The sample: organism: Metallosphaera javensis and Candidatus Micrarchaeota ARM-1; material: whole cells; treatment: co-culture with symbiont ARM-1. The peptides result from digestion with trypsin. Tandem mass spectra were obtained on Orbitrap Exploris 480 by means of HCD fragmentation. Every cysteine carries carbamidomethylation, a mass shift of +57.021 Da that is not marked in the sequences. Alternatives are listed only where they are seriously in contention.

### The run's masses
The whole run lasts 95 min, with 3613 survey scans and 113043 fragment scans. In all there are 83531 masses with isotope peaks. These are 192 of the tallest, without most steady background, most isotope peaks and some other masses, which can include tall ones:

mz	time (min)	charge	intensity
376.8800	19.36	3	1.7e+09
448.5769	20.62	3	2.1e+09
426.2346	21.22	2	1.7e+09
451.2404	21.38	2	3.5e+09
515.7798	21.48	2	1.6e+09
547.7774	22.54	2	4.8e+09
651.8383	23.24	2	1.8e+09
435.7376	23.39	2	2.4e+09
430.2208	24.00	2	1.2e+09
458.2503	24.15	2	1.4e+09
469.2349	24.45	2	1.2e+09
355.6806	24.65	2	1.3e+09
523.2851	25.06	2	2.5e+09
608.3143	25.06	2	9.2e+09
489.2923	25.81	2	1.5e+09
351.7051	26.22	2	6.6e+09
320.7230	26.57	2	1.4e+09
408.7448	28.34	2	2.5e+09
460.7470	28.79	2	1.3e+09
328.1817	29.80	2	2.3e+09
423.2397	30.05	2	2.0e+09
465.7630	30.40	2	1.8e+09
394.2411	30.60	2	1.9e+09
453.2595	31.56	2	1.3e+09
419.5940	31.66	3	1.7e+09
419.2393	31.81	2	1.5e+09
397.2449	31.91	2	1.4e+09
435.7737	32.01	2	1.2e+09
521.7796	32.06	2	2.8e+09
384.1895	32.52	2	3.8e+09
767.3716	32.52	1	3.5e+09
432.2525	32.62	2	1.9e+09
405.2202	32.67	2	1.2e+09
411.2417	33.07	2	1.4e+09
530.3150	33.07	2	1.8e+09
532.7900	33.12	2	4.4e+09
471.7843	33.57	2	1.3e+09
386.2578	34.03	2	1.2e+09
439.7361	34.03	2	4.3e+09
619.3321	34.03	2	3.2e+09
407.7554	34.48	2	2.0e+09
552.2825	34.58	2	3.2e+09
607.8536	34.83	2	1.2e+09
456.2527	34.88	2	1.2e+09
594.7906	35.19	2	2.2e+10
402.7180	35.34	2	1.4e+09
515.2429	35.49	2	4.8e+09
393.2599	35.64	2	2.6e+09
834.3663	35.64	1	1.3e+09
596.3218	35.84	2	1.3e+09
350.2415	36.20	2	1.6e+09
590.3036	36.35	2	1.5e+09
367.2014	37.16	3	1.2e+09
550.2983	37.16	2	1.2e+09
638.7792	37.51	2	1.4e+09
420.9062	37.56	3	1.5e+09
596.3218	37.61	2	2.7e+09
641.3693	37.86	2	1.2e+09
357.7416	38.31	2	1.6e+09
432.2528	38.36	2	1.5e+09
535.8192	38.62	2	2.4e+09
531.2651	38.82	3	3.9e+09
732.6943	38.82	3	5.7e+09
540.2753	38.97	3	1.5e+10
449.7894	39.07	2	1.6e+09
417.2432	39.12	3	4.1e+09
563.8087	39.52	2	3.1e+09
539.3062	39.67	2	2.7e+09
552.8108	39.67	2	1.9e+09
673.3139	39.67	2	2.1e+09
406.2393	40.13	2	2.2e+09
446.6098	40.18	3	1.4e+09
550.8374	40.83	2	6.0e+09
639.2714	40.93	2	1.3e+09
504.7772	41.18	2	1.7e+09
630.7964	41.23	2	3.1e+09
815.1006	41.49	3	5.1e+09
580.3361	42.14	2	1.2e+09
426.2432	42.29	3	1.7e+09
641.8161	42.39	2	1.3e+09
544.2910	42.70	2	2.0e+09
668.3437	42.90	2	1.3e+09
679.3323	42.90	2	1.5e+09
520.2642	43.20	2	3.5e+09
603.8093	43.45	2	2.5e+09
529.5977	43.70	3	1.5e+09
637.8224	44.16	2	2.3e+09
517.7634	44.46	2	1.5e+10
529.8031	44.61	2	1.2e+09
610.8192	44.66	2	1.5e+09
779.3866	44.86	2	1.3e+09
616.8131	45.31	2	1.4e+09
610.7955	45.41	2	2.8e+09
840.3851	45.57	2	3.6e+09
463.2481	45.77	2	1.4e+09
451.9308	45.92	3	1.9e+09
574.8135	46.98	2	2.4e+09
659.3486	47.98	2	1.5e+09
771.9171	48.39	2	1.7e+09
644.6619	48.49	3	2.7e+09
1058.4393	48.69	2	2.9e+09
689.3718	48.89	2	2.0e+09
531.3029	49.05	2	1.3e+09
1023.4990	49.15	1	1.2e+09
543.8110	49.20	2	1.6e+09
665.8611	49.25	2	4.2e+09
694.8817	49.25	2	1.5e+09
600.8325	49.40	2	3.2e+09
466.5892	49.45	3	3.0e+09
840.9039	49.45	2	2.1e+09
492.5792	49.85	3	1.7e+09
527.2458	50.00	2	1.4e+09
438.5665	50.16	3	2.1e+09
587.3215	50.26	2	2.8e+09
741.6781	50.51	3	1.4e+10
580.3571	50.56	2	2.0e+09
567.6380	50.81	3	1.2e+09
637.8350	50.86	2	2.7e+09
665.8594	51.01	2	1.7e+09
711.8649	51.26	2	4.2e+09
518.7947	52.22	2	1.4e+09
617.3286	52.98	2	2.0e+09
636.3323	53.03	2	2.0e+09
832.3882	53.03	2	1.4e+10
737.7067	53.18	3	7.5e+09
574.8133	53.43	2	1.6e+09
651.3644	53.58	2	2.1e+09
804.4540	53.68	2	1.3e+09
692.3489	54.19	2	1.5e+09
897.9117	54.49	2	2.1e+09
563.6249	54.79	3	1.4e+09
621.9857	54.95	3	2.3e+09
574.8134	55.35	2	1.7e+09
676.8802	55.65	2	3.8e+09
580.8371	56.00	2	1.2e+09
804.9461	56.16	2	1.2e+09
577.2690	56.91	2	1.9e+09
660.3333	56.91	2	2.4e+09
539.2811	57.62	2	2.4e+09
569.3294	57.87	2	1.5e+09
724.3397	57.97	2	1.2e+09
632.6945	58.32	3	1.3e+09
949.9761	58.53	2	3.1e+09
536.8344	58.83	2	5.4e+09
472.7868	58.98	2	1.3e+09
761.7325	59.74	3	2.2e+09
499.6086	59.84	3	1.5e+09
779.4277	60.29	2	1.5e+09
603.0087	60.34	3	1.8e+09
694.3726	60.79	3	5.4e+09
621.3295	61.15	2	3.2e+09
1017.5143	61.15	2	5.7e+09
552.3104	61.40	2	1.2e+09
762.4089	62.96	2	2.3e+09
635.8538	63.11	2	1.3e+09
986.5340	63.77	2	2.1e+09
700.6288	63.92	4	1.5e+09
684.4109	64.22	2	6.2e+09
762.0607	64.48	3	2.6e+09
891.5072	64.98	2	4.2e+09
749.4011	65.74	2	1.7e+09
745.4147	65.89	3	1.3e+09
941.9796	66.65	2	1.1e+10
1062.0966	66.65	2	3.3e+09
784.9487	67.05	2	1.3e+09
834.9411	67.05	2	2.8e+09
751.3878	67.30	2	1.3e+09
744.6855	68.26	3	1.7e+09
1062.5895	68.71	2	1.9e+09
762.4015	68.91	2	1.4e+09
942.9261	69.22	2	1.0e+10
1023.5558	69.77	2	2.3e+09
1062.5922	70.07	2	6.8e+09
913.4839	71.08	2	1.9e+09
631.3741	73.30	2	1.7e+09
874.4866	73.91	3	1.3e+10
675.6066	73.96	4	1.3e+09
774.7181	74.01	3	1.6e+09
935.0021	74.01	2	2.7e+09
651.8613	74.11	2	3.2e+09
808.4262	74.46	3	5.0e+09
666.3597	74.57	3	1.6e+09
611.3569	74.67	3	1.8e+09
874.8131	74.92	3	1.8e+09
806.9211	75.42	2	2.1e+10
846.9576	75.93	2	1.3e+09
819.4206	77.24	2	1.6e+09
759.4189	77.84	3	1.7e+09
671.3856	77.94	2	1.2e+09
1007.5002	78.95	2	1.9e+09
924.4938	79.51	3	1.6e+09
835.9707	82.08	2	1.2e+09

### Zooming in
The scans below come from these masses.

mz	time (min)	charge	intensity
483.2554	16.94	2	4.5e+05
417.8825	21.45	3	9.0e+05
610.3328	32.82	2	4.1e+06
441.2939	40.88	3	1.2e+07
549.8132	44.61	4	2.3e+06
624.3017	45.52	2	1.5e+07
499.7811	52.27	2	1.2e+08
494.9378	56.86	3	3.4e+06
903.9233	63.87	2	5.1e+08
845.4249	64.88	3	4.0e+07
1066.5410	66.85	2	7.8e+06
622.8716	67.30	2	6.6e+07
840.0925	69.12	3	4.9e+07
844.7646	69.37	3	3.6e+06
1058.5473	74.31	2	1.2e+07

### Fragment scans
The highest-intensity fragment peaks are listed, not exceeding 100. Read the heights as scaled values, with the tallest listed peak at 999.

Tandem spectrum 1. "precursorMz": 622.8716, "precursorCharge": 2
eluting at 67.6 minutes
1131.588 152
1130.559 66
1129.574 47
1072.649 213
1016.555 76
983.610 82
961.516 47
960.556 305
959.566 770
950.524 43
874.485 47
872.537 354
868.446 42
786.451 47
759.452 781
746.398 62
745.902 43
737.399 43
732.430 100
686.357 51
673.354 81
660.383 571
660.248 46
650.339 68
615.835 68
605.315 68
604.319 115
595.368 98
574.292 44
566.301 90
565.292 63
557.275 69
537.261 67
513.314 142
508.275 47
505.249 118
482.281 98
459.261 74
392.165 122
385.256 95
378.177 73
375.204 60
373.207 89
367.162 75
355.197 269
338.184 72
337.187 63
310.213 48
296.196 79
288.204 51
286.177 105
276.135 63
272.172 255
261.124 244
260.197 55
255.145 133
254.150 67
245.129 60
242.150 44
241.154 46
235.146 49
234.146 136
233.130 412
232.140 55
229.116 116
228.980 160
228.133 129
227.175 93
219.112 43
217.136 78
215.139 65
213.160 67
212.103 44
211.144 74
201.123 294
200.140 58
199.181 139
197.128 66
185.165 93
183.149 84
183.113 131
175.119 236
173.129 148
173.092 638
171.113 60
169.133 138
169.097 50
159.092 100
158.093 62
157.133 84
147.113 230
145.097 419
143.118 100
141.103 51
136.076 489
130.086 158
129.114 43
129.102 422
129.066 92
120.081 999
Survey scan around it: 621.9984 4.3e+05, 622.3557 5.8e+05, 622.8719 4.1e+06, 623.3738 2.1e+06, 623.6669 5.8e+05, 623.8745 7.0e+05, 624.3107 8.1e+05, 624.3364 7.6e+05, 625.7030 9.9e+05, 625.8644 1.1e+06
Marked peaks:
imm F	120.081
imm R	129.114
a2	145.097
y1-NH3	158.093
b2	173.092
internal LS-CO	173.129
y1	175.119
internal LS-H2O	183.113
internal IP-CO	183.149
internal IV-CO	185.165
internal LS	201.123
internal IP	211.144
internal IV	213.160
internal QI	242.150
y2-NH3	255.145
y2	272.172
internal FQ	276.135
b3	286.177
b4-H2O	355.197
b4	373.207
internal VFQ	375.204
y3	385.256
y4	513.314
y5	660.383
b7	732.430
y6	759.452
y7	872.537
y8	959.566
y9	1072.649
First choice: TALSIVFQIPR, probability 0.99

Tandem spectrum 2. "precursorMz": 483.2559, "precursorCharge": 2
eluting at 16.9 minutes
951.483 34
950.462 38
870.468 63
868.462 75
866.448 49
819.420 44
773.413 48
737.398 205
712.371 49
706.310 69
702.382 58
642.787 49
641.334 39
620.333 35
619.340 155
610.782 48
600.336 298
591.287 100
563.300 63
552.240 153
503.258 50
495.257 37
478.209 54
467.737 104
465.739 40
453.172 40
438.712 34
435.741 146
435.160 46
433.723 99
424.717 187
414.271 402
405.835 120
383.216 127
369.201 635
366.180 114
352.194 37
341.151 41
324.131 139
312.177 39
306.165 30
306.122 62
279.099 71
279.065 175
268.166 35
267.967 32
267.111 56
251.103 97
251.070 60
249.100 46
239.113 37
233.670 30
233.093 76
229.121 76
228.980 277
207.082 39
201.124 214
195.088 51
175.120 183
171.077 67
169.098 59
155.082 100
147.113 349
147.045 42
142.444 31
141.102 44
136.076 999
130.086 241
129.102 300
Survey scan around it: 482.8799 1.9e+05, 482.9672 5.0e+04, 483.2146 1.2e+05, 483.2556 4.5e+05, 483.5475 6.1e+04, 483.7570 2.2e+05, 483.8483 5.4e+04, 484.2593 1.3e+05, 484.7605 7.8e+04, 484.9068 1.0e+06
Marked peaks:
y1-H2O	129.102
y1-NH3	130.086
y1	147.113
a2	201.124
b2	229.121
internal PGL	268.166
internal EHG-H2O	306.122
internal EHG	324.131
b3	366.180
y7^2+	369.201
y4	414.271
y8-H2O^2+	424.717
y8^2+	433.723
internal EHGE	453.172
b5	552.240
y6	600.336
b7	706.310
y7	737.398
y8	866.448
First choice: VEHGEPGLK, probability 0.99

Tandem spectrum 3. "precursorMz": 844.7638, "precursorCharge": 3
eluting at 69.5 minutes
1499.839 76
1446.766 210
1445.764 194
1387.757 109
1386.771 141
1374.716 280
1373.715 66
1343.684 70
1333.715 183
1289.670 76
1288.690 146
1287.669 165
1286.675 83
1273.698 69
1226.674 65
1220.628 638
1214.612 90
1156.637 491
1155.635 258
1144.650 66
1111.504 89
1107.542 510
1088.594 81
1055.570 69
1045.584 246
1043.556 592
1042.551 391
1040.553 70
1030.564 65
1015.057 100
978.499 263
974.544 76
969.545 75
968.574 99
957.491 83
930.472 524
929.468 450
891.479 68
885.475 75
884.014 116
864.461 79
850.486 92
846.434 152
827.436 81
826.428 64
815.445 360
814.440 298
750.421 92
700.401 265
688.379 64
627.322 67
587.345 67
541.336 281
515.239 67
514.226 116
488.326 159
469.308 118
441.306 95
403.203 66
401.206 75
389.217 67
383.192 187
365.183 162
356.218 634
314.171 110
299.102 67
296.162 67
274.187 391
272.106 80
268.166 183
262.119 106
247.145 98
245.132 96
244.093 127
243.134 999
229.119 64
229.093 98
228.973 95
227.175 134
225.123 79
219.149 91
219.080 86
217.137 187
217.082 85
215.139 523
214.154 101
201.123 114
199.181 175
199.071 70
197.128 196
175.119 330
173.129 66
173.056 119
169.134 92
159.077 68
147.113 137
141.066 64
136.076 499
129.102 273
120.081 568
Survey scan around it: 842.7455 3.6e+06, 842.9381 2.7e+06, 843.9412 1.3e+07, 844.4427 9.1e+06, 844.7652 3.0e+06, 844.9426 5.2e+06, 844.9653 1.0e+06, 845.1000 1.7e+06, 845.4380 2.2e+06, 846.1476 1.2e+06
Marked peaks: no ion series assigned
First choice: unidentified

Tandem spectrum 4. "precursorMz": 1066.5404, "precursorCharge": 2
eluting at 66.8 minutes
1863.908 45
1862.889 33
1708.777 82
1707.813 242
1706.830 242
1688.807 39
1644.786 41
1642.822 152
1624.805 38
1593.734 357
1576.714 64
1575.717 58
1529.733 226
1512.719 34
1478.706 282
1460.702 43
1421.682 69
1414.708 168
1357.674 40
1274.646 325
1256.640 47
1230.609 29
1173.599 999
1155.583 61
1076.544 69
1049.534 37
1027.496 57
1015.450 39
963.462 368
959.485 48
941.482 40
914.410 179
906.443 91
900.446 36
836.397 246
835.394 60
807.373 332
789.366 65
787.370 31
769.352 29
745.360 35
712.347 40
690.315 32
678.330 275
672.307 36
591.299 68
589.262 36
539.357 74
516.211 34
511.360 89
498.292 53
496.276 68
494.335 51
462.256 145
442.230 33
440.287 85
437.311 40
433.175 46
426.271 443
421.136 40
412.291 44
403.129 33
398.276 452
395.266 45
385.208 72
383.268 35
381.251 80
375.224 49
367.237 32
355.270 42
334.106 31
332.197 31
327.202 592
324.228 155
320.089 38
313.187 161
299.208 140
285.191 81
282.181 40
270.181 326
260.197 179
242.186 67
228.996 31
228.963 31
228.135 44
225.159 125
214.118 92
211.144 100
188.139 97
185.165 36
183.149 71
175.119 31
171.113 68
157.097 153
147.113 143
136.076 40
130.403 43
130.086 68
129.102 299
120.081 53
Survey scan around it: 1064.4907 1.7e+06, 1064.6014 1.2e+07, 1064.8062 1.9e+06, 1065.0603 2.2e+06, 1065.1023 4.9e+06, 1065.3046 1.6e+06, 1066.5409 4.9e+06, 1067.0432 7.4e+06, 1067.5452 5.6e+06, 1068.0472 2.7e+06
Marked peaks:
a2	129.102
y1-NH3	130.086
y1	147.113
b2	157.097
internal LG	171.113
internal PL-CO	183.149
internal PL	211.144
a3	242.186
y2	260.197
b3	270.181
a4	299.208
internal DGM(ox)	320.089
b4	327.202
internal PLGV	367.237
y3	375.224
internal LGVI	383.268
internal GVID	385.208
a5	398.276
internal DGM(ox)T	421.136
b5	426.271
internal IDGM(ox)	433.175
y4	462.256
internal PLGVE	496.276
a6	511.360
b6	539.357
y5	591.299
y6	678.330
y7-H2O	789.366
y7	807.373
y8	906.443
b10-H2O	941.482
b10	959.485
y9	963.462
y10	1076.544
y11-H2O	1155.583
y11	1173.599
y12-H2O	1256.640
y12	1274.646
y14-CH4SO	1414.708
y13	1421.682
y14-H2O	1460.702
y14	1478.706
y15-CH4SO	1529.733
y15-H2O	1575.717
y15-NH3	1576.714
y15	1593.734
y16-CH4SO	1642.822
y16-H2O	1688.807
y18	1862.889
First choice: GVLGVIDGM(ox)TPLGVESESDIK, probability 0.99

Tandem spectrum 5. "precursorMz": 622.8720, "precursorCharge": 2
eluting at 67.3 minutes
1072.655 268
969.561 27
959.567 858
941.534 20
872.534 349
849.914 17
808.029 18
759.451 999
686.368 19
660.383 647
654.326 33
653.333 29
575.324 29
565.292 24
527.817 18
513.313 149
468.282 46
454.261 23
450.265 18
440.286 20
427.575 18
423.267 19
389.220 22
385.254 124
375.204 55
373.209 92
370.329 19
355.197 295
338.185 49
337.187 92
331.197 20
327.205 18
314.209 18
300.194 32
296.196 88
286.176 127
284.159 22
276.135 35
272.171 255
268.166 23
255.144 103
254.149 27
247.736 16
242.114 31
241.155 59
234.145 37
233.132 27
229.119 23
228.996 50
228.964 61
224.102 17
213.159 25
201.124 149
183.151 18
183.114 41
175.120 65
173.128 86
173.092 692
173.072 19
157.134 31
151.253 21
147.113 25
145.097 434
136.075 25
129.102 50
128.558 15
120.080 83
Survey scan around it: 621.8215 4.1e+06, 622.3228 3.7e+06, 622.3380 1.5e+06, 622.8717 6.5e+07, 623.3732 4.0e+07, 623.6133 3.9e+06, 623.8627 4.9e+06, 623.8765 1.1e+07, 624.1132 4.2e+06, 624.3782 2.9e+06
Same precursor as scan 1 and at about the same time. The peaks in common include that scan's y2, y3, y4, y5, y6, y7, y8 and y9.
Marked peaks:
imm F	120.080
a2	145.097
b2	173.092
internal LS-CO	173.128
y1	175.120
internal LS-H2O	183.114
internal LS	201.124
internal IV	213.159
y2-NH3	255.144
b3-H2O	268.166
y2	272.171
internal FQ	276.135
b3	286.176
internal LSI-H2O	296.196
internal SIV	300.194
internal LSI	314.209
b4-H2O	355.197
b4	373.209
internal VFQ	375.204
y3	385.254
internal FQI	389.220
b5-H2O	468.282
y4	513.313
y5	660.383
y6	759.451
y7	872.534
y8	959.567
y9	1072.655
First choice: TALSIVFQIPR, probability 0.99

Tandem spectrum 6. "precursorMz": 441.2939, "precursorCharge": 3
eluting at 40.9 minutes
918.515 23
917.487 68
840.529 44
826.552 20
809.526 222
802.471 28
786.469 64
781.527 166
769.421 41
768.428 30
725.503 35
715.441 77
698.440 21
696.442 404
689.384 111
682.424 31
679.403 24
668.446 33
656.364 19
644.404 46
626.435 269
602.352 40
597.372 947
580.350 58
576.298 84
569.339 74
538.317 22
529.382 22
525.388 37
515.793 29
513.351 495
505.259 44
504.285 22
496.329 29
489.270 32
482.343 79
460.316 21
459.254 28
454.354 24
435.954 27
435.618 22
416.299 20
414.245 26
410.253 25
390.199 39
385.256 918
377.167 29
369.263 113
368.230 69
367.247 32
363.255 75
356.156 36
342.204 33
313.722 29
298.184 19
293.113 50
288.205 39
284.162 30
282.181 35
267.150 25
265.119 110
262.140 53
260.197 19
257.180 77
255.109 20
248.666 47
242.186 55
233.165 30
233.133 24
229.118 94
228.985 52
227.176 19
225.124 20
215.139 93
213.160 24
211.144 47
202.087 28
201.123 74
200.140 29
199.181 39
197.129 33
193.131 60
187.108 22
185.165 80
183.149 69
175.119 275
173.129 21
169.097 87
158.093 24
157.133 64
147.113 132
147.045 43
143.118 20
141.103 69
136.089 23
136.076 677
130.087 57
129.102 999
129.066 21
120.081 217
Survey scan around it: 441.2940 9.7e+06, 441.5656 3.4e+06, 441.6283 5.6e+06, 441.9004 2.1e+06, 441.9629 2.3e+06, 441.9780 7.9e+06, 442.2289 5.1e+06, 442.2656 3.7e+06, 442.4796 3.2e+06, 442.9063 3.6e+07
Marked peaks:
y2-NH3^2+	136.089
y1-NH3	158.093
y1	175.119
internal PI-CO	183.149
internal IV-CO	185.165
y3^2+	193.131
internal LD-CO	201.123
internal PI	211.144
internal IV	213.160
internal LD	229.118
b4-NH3^2+	233.165
internal LK	242.186
y4-NH3^2+	248.666
y4^2+	257.180
y2	288.205
y5^2+	313.722
y6^2+	363.255
y3-H2O	367.247
y3-NH3	368.230
b3	369.263
y3	385.256
parent-NH3^3+	435.618
parent-NH3^3+ isotope	435.954
a4	454.354
b4	482.343
y4-NH3	496.329
y4	513.351
b5-NH3	580.350
b5	597.372
y5	626.435
a6	668.446
b6	696.442
y6	725.503
a7	781.527
b7	809.526
y7	840.529
First choice: RIVLDVLKPIR, probability 0.70 / RLVLDVLKPIR, probability 0.25
These differ only by I and L, which have the same mass.

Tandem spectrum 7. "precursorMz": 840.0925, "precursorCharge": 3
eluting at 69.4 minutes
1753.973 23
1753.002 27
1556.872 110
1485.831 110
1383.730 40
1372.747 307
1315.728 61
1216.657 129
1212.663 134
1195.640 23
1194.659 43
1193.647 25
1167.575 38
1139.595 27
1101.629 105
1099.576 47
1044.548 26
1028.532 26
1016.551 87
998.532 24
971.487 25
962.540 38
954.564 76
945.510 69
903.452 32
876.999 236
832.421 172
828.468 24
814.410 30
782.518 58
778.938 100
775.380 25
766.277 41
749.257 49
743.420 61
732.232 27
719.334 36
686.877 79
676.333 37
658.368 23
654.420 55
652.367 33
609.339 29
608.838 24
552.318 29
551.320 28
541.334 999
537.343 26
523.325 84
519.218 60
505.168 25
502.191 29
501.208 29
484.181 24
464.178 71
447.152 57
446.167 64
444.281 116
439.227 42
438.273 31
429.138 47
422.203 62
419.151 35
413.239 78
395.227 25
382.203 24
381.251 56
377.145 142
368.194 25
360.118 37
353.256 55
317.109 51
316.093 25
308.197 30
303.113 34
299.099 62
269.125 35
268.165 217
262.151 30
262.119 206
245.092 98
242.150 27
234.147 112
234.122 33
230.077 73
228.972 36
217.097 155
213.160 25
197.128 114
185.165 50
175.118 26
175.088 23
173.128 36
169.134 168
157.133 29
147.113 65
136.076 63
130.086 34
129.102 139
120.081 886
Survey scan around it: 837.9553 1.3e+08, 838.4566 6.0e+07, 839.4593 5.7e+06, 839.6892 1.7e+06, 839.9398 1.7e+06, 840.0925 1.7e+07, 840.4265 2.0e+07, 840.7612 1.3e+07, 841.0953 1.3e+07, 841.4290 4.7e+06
Marked peaks:
imm F	120.081
y1-H2O	129.102
y1-NH3	130.086
y1	147.113
internal PV-CO	169.134
internal PV	197.128
internal ND	230.077
a2	234.122
y2	234.147
internal AIG	242.150
b2-NH3	245.092
b2	262.119
internal PVA	268.165
internal GNP	269.125
internal NDS-H2O	299.099
internal MGN	303.113
internal IPP	308.197
internal NDS	317.109
b3-NH3	360.118
internal GNPV	368.194
b3	377.145
internal PVAI	381.251
internal PPLS	395.227
internal PVAIG	438.273
y4	444.281
b4-H2O	446.167
b4-NH3	447.152
b4	464.178
y5-H2O	523.325
internal PVAIGV	537.343
y5	541.334
y10^2+	551.320
y11^2+	608.838
y11^2+ isotope	609.339
y6	654.420
y12^2+	658.368
y13^2+	686.877
y14^2+	743.420
b7-NH3	749.257
b7	766.277
y15^2+	778.938
y7	782.518
y16^2+	828.468
y17^2+	876.999
y9	954.564
y19^2+	962.540
y10	1101.629
y11	1216.657
y12	1315.728
y13	1372.747
y14	1485.831
y15	1556.872
y17	1753.002
First choice: FNDSMGNPVAIGVDFGDKIPPLSK, probability 0.99

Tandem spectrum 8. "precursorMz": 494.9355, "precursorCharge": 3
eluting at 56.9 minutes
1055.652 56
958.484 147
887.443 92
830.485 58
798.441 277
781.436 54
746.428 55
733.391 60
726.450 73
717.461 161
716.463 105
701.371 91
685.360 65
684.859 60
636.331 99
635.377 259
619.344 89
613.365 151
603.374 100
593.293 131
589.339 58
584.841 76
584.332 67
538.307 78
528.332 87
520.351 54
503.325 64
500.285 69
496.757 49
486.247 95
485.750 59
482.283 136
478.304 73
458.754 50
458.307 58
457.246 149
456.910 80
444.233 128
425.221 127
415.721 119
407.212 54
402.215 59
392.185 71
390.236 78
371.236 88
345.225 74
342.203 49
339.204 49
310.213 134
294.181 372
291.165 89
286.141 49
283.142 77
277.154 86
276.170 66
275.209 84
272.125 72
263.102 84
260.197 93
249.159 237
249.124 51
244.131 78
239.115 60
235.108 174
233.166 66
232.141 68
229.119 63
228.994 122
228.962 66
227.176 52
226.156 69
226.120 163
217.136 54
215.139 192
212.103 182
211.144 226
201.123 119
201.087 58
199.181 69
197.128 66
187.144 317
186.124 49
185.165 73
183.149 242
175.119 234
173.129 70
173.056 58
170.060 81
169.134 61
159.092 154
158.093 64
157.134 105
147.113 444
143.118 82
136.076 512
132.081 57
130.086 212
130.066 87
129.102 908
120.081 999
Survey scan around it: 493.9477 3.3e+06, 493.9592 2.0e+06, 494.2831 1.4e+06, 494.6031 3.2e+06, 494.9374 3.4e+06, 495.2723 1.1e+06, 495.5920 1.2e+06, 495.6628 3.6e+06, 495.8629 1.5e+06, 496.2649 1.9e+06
Marked peaks:
imm F	120.081
y1-H2O	129.102
y1-NH3	130.086
imm Y	136.076
y1	147.113
imm W	159.092
a2	183.149
b2	211.144
y2-H2O	276.170
y2-NH3	277.154
internal PNA	283.142
y2	294.181
y3-H2O	407.212
y3	425.221
y6^2+	444.233
y11^3+	456.910
y11^3+ isotope	457.246
y4	538.307
y10^2+	636.331
y11^2+	684.859
y11^2+ isotope	685.360
y5	701.371
b7	781.436
y6	887.443
y7	958.484
First choice: LPNAKAWYLMFK via the M+1 peak, probability 0.90

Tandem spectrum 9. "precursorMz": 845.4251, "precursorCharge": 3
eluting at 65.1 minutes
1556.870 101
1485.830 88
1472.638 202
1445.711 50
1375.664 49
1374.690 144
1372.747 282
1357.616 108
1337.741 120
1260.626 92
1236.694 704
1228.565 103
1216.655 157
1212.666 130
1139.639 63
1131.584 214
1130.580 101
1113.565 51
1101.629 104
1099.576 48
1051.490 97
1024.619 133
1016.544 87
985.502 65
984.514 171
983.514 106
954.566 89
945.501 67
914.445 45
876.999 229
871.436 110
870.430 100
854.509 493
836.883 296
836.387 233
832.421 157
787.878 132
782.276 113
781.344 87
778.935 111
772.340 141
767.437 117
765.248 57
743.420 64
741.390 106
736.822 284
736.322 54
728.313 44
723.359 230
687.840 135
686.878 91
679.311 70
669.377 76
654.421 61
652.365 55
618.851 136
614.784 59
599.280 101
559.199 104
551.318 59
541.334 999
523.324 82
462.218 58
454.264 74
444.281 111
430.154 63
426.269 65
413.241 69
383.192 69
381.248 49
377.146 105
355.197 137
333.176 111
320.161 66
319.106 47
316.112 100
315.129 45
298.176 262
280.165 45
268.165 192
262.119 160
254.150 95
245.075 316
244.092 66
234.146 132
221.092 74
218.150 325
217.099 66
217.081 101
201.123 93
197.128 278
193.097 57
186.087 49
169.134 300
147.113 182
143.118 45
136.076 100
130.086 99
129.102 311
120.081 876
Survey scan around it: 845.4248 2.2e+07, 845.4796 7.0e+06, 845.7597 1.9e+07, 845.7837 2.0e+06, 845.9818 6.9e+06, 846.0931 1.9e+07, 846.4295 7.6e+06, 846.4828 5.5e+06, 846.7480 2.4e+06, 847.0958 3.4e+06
Against scan 7, the neutral mass is about 16.00 Da heavier. Shared peaks include scan 7's y11, y13, y13^2+, y14, y14^2+, y15, y15^2+ and y17^2+. Shifted by that mass: that scan's b7 to 782.276.
Marked peaks:
imm F	120.081
y1-H2O	129.102
y1-NH3	130.086
y1	147.113
y2	234.146
b2	262.119
internal PVA	268.165
internal PLS-H2O	280.165
internal PLS	298.176
internal M(ox)GN	319.106
b3	377.146
internal PVAI	381.248
y4-H2O	426.269
y4	444.281
internal DKIP	454.264
y5-H2O	523.324
y5	541.334
y10^2+	551.318
y6	654.421
y13^2+	686.878
y14^2+	743.420
b7-NH3	765.248
y15^2+	778.935
b7	782.276
y17^2+	876.999
y9	954.566
y10	1101.629
y11	1216.655
y13	1372.747
y14	1485.830
y15	1556.870
First choice: FNDSM(ox)GNPVAIGVDFGDKIPPLSK, probability 0.99

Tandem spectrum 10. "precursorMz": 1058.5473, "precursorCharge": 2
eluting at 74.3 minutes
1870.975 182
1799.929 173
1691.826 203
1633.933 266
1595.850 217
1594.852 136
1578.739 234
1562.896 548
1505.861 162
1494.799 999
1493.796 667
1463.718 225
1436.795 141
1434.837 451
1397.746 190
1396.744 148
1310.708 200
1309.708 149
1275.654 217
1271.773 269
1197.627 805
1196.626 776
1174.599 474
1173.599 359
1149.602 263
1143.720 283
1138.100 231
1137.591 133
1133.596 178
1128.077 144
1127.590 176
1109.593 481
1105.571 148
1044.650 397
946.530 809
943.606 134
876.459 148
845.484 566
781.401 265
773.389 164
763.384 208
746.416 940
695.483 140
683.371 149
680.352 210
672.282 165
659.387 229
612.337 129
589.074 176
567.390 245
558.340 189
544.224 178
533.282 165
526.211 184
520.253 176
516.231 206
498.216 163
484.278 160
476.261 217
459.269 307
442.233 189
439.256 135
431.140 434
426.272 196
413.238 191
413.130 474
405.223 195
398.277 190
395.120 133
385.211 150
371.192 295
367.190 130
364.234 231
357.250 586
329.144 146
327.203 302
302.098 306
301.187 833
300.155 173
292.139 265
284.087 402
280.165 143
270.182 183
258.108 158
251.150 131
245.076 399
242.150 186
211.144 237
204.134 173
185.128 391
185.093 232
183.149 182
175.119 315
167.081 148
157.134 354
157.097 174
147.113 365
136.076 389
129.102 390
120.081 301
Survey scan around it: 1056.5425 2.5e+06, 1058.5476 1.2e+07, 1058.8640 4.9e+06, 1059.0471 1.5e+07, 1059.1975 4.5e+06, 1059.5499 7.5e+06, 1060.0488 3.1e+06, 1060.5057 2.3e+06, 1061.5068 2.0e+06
Against scan 4, the neutral mass is about 15.99 Da lighter. The peaks in common include scan 4's b2, b3, b4, b5, y1 and y11.
Marked peaks:
a2	129.102
y1	147.113
b2	157.097
b3	270.182
b4	327.203
a5	398.277
b5	426.272
y11	1173.599
y11 isotope	1174.599
b14	1309.708
b14 isotope	1310.708
First choice: GVLGVIDGMTPLGVESESDIK, probability 0.90

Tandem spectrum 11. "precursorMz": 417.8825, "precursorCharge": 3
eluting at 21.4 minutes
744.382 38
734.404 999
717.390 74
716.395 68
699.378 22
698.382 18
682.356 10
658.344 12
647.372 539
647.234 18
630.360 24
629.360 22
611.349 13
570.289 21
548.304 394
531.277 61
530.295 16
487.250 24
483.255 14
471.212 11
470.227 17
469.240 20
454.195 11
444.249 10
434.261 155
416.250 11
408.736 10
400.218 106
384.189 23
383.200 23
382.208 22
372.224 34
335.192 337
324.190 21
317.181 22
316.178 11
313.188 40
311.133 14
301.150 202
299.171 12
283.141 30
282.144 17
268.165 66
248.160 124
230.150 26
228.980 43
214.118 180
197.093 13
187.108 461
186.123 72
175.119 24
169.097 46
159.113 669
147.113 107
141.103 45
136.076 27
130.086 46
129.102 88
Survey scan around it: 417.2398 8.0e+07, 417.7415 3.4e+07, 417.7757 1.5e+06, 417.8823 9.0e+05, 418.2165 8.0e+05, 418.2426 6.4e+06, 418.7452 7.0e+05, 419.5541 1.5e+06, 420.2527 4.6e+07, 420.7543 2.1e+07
Marked peaks: no ion series assigned
First choice: unidentified

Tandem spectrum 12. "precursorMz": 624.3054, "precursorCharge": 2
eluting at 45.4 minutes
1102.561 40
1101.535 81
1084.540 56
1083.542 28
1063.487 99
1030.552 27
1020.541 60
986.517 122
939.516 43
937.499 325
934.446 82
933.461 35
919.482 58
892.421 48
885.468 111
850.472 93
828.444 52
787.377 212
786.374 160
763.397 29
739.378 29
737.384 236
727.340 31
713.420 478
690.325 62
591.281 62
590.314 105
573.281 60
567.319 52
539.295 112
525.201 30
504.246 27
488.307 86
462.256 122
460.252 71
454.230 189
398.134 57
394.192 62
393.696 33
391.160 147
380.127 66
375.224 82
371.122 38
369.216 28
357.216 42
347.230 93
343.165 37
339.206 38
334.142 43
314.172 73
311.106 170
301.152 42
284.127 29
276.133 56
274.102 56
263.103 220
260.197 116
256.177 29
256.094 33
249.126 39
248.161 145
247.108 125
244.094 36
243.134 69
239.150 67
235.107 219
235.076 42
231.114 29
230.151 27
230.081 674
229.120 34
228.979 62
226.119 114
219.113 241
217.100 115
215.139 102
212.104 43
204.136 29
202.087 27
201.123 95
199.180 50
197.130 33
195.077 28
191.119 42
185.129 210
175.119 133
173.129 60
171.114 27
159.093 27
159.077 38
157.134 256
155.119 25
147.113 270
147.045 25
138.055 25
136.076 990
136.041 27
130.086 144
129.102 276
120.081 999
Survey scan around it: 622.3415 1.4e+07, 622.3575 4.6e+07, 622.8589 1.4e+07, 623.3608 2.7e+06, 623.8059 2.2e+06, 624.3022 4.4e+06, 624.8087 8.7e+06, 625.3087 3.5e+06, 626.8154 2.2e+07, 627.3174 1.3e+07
Marked peaks:
imm F	120.081
y1-H2O	129.102
y1-NH3	130.086
imm Y	136.076
y1	147.113
y2-H2O	230.151
b2-CH4SO	247.108
y2	248.161
b2	311.106
b3-CH4SO	334.142
y3	347.230
b3-H2O	380.127
internal FQD	391.160
b3	398.134
y8-H2O^2+	460.252
y4	462.256
internal LFQD	504.246
y5	590.314
y6	737.384
y7	850.472
y8-H2O	919.482
y8	937.499
y9-CH4SO	1020.541
y9	1084.540
First choice: YM(ox)SLFQDVTK, probability 0.99

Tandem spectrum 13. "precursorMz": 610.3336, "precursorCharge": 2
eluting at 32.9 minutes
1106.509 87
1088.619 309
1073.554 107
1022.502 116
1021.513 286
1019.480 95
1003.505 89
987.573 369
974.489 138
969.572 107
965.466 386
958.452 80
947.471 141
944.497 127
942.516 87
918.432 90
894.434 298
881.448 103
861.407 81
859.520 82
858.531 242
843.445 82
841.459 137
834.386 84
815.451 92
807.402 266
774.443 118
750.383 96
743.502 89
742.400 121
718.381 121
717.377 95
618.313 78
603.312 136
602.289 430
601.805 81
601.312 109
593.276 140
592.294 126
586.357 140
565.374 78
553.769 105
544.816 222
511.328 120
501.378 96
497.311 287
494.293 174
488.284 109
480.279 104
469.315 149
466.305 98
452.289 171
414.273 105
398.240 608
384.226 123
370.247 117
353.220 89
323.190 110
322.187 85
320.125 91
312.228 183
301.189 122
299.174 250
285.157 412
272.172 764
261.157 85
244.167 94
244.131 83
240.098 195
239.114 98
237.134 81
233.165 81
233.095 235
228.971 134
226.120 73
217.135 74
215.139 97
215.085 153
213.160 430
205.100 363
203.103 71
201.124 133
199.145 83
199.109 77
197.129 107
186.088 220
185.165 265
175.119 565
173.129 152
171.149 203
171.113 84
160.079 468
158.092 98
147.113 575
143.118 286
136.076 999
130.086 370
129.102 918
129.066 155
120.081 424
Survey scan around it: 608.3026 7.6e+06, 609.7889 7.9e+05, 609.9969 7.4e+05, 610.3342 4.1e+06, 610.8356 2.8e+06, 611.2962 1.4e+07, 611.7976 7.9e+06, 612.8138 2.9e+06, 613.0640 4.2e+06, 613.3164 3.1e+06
Marked peaks:
y1-H2O	129.102
y1-NH3	130.086
y1	147.113
a2	205.100
b2-H2O	215.085
b2	233.095
y8^2+	494.293
y4	501.378
y9^2+	544.816
y6	743.502
y7	858.531
b7	861.407
y8-H2O	969.572
b8	974.489
y8	987.573
b9	1073.554
y9	1088.619
First choice: MTEDELK(me)LVK, probability 0.85 / another sequence or form, probability 0.15

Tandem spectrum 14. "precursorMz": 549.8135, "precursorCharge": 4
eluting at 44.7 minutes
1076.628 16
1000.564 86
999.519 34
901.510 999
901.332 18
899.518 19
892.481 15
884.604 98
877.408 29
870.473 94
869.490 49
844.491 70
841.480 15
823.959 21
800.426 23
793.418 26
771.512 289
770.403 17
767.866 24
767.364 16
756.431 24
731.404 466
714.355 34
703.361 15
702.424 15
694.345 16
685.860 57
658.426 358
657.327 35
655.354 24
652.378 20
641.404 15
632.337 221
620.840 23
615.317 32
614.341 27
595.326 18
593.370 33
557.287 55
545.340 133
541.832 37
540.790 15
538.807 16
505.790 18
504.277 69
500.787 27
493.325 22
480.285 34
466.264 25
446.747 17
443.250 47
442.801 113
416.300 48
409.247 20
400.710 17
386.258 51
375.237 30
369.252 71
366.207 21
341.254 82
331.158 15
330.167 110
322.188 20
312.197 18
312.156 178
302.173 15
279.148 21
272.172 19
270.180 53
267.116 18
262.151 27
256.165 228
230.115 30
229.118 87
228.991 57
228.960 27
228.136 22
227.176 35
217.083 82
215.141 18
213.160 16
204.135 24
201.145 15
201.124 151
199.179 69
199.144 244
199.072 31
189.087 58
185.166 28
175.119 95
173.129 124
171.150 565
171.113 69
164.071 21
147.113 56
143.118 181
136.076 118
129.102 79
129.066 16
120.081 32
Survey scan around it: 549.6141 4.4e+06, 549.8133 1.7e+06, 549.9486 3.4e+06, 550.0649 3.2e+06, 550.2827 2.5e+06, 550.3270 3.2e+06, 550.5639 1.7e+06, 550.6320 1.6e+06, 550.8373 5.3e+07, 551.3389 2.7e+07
Marked peaks:
a2	173.129
y1	175.119
b2	201.124
y2	272.172
y5^2+	279.148
y8^2+	446.747
y5	557.287
y16^3+	595.326
y6	694.345
b13^2+	702.424
y7	793.418
y15^2+	823.959
y8	892.481
First choice: SILVHGLVLDKEVVHPGMPR, probability 0.85 / another sequence or form, probability 0.15

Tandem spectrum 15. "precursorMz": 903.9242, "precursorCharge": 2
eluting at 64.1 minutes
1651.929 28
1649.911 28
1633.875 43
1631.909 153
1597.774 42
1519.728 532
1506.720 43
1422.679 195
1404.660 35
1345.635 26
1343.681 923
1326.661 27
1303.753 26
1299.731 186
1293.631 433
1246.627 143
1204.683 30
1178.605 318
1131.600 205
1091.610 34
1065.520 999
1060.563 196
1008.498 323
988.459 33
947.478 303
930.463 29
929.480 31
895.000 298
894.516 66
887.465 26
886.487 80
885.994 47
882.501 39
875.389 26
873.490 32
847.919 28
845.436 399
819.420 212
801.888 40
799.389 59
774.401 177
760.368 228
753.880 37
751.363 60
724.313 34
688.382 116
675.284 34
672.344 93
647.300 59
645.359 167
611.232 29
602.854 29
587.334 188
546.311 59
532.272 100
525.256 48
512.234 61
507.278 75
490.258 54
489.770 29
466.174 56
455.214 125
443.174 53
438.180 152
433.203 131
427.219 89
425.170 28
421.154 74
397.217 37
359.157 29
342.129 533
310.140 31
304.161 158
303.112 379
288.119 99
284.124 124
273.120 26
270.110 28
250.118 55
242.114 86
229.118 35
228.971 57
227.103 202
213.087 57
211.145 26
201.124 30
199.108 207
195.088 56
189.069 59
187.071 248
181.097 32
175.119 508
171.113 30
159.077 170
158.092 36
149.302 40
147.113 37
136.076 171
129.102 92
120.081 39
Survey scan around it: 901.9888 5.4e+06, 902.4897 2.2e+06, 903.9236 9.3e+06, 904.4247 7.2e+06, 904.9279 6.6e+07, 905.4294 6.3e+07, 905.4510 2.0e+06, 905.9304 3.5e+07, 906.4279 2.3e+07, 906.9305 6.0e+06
Marked peaks:
imm Y	136.076
y1-NH3	158.092
a2	159.077
internal LG	171.113
y1	175.119
internal TP-H2O	181.097
b2	187.071
internal TP	199.108
internal DL-CO	201.124
internal PE	227.103
internal DL	229.118
b3-H2O	270.110
b3	288.119
y2	304.161
internal PED	342.129
y3	433.203
internal TPED	443.174
internal PEDL	455.214
internal PEDLG	512.234
y4	532.272
b6-H2O	611.232
y5	645.359
b7-H2O	724.313
y13-H2O^2+	751.363
y13^2+	760.368
y6	774.401
y14-H2O^2+	801.888
y7	845.436
y8	1008.498
y9	1065.520
y10	1178.605
y11	1293.631
y12-H2O	1404.660
y12	1422.679
y13	1519.728
First choice: DATPEDLGYAELVEER, probability 0.99

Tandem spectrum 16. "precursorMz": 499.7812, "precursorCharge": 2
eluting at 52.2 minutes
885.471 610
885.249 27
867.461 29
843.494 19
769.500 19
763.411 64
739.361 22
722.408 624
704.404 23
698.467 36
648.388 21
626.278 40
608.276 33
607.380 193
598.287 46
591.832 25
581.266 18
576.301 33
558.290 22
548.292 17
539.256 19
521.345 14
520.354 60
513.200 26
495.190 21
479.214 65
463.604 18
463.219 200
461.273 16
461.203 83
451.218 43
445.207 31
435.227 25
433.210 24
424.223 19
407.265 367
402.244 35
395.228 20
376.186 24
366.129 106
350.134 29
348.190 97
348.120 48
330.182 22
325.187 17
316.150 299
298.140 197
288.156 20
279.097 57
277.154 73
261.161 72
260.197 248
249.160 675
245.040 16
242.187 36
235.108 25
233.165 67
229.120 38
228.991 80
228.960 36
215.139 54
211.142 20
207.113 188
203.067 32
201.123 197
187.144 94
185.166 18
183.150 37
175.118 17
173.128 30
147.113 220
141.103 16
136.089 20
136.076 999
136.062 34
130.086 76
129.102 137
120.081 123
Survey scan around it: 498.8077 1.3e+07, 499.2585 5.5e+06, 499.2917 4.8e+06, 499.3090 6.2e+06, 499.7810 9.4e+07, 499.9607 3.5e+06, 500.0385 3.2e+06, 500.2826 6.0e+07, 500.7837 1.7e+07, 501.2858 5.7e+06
Marked peaks:
imm F	120.081
y1-H2O	129.102
y1-NH3	130.086
imm Y	136.076
y1	147.113
a2	173.128
b2	201.123
y2-H2O	242.187
y2	260.197
b3-H2O	330.182
b3	348.190
internal IFD	376.186
b4-H2O	445.207
b4	463.219
b5-H2O	558.290
b5	576.301
b6	739.361
First choice: SIFDIYLK, probability 0.90 / ISFDIYLK, probability 0.05
The order of two neighbouring residues is in doubt.

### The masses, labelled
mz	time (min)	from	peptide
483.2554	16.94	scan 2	VEHGEPGLK
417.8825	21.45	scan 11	unlabelled
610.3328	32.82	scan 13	MTEDELK(me)LVK
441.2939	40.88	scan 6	RIVLDVLKPIR (I or L uncertain)
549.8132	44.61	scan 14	SILVHGLVLDKEVVHPGMPR
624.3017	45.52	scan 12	YM(ox)SLFQDVTK
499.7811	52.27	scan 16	SIFDIYLK
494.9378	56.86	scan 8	LPNAKAWYLMFK via the M+1 peak
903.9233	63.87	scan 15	DATPEDLGYAELVEER
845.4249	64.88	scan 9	FNDSM(ox)GNPVAIGVDFGDKIPPLSK
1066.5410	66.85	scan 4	GVLGVIDGM(ox)TPLGVESESDIK
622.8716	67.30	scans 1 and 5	TALSIVFQIPR
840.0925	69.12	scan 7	FNDSMGNPVAIGVDFGDKIPPLSK
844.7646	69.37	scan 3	unlabelled
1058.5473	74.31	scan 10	GVLGVIDGMTPLGVESESDIK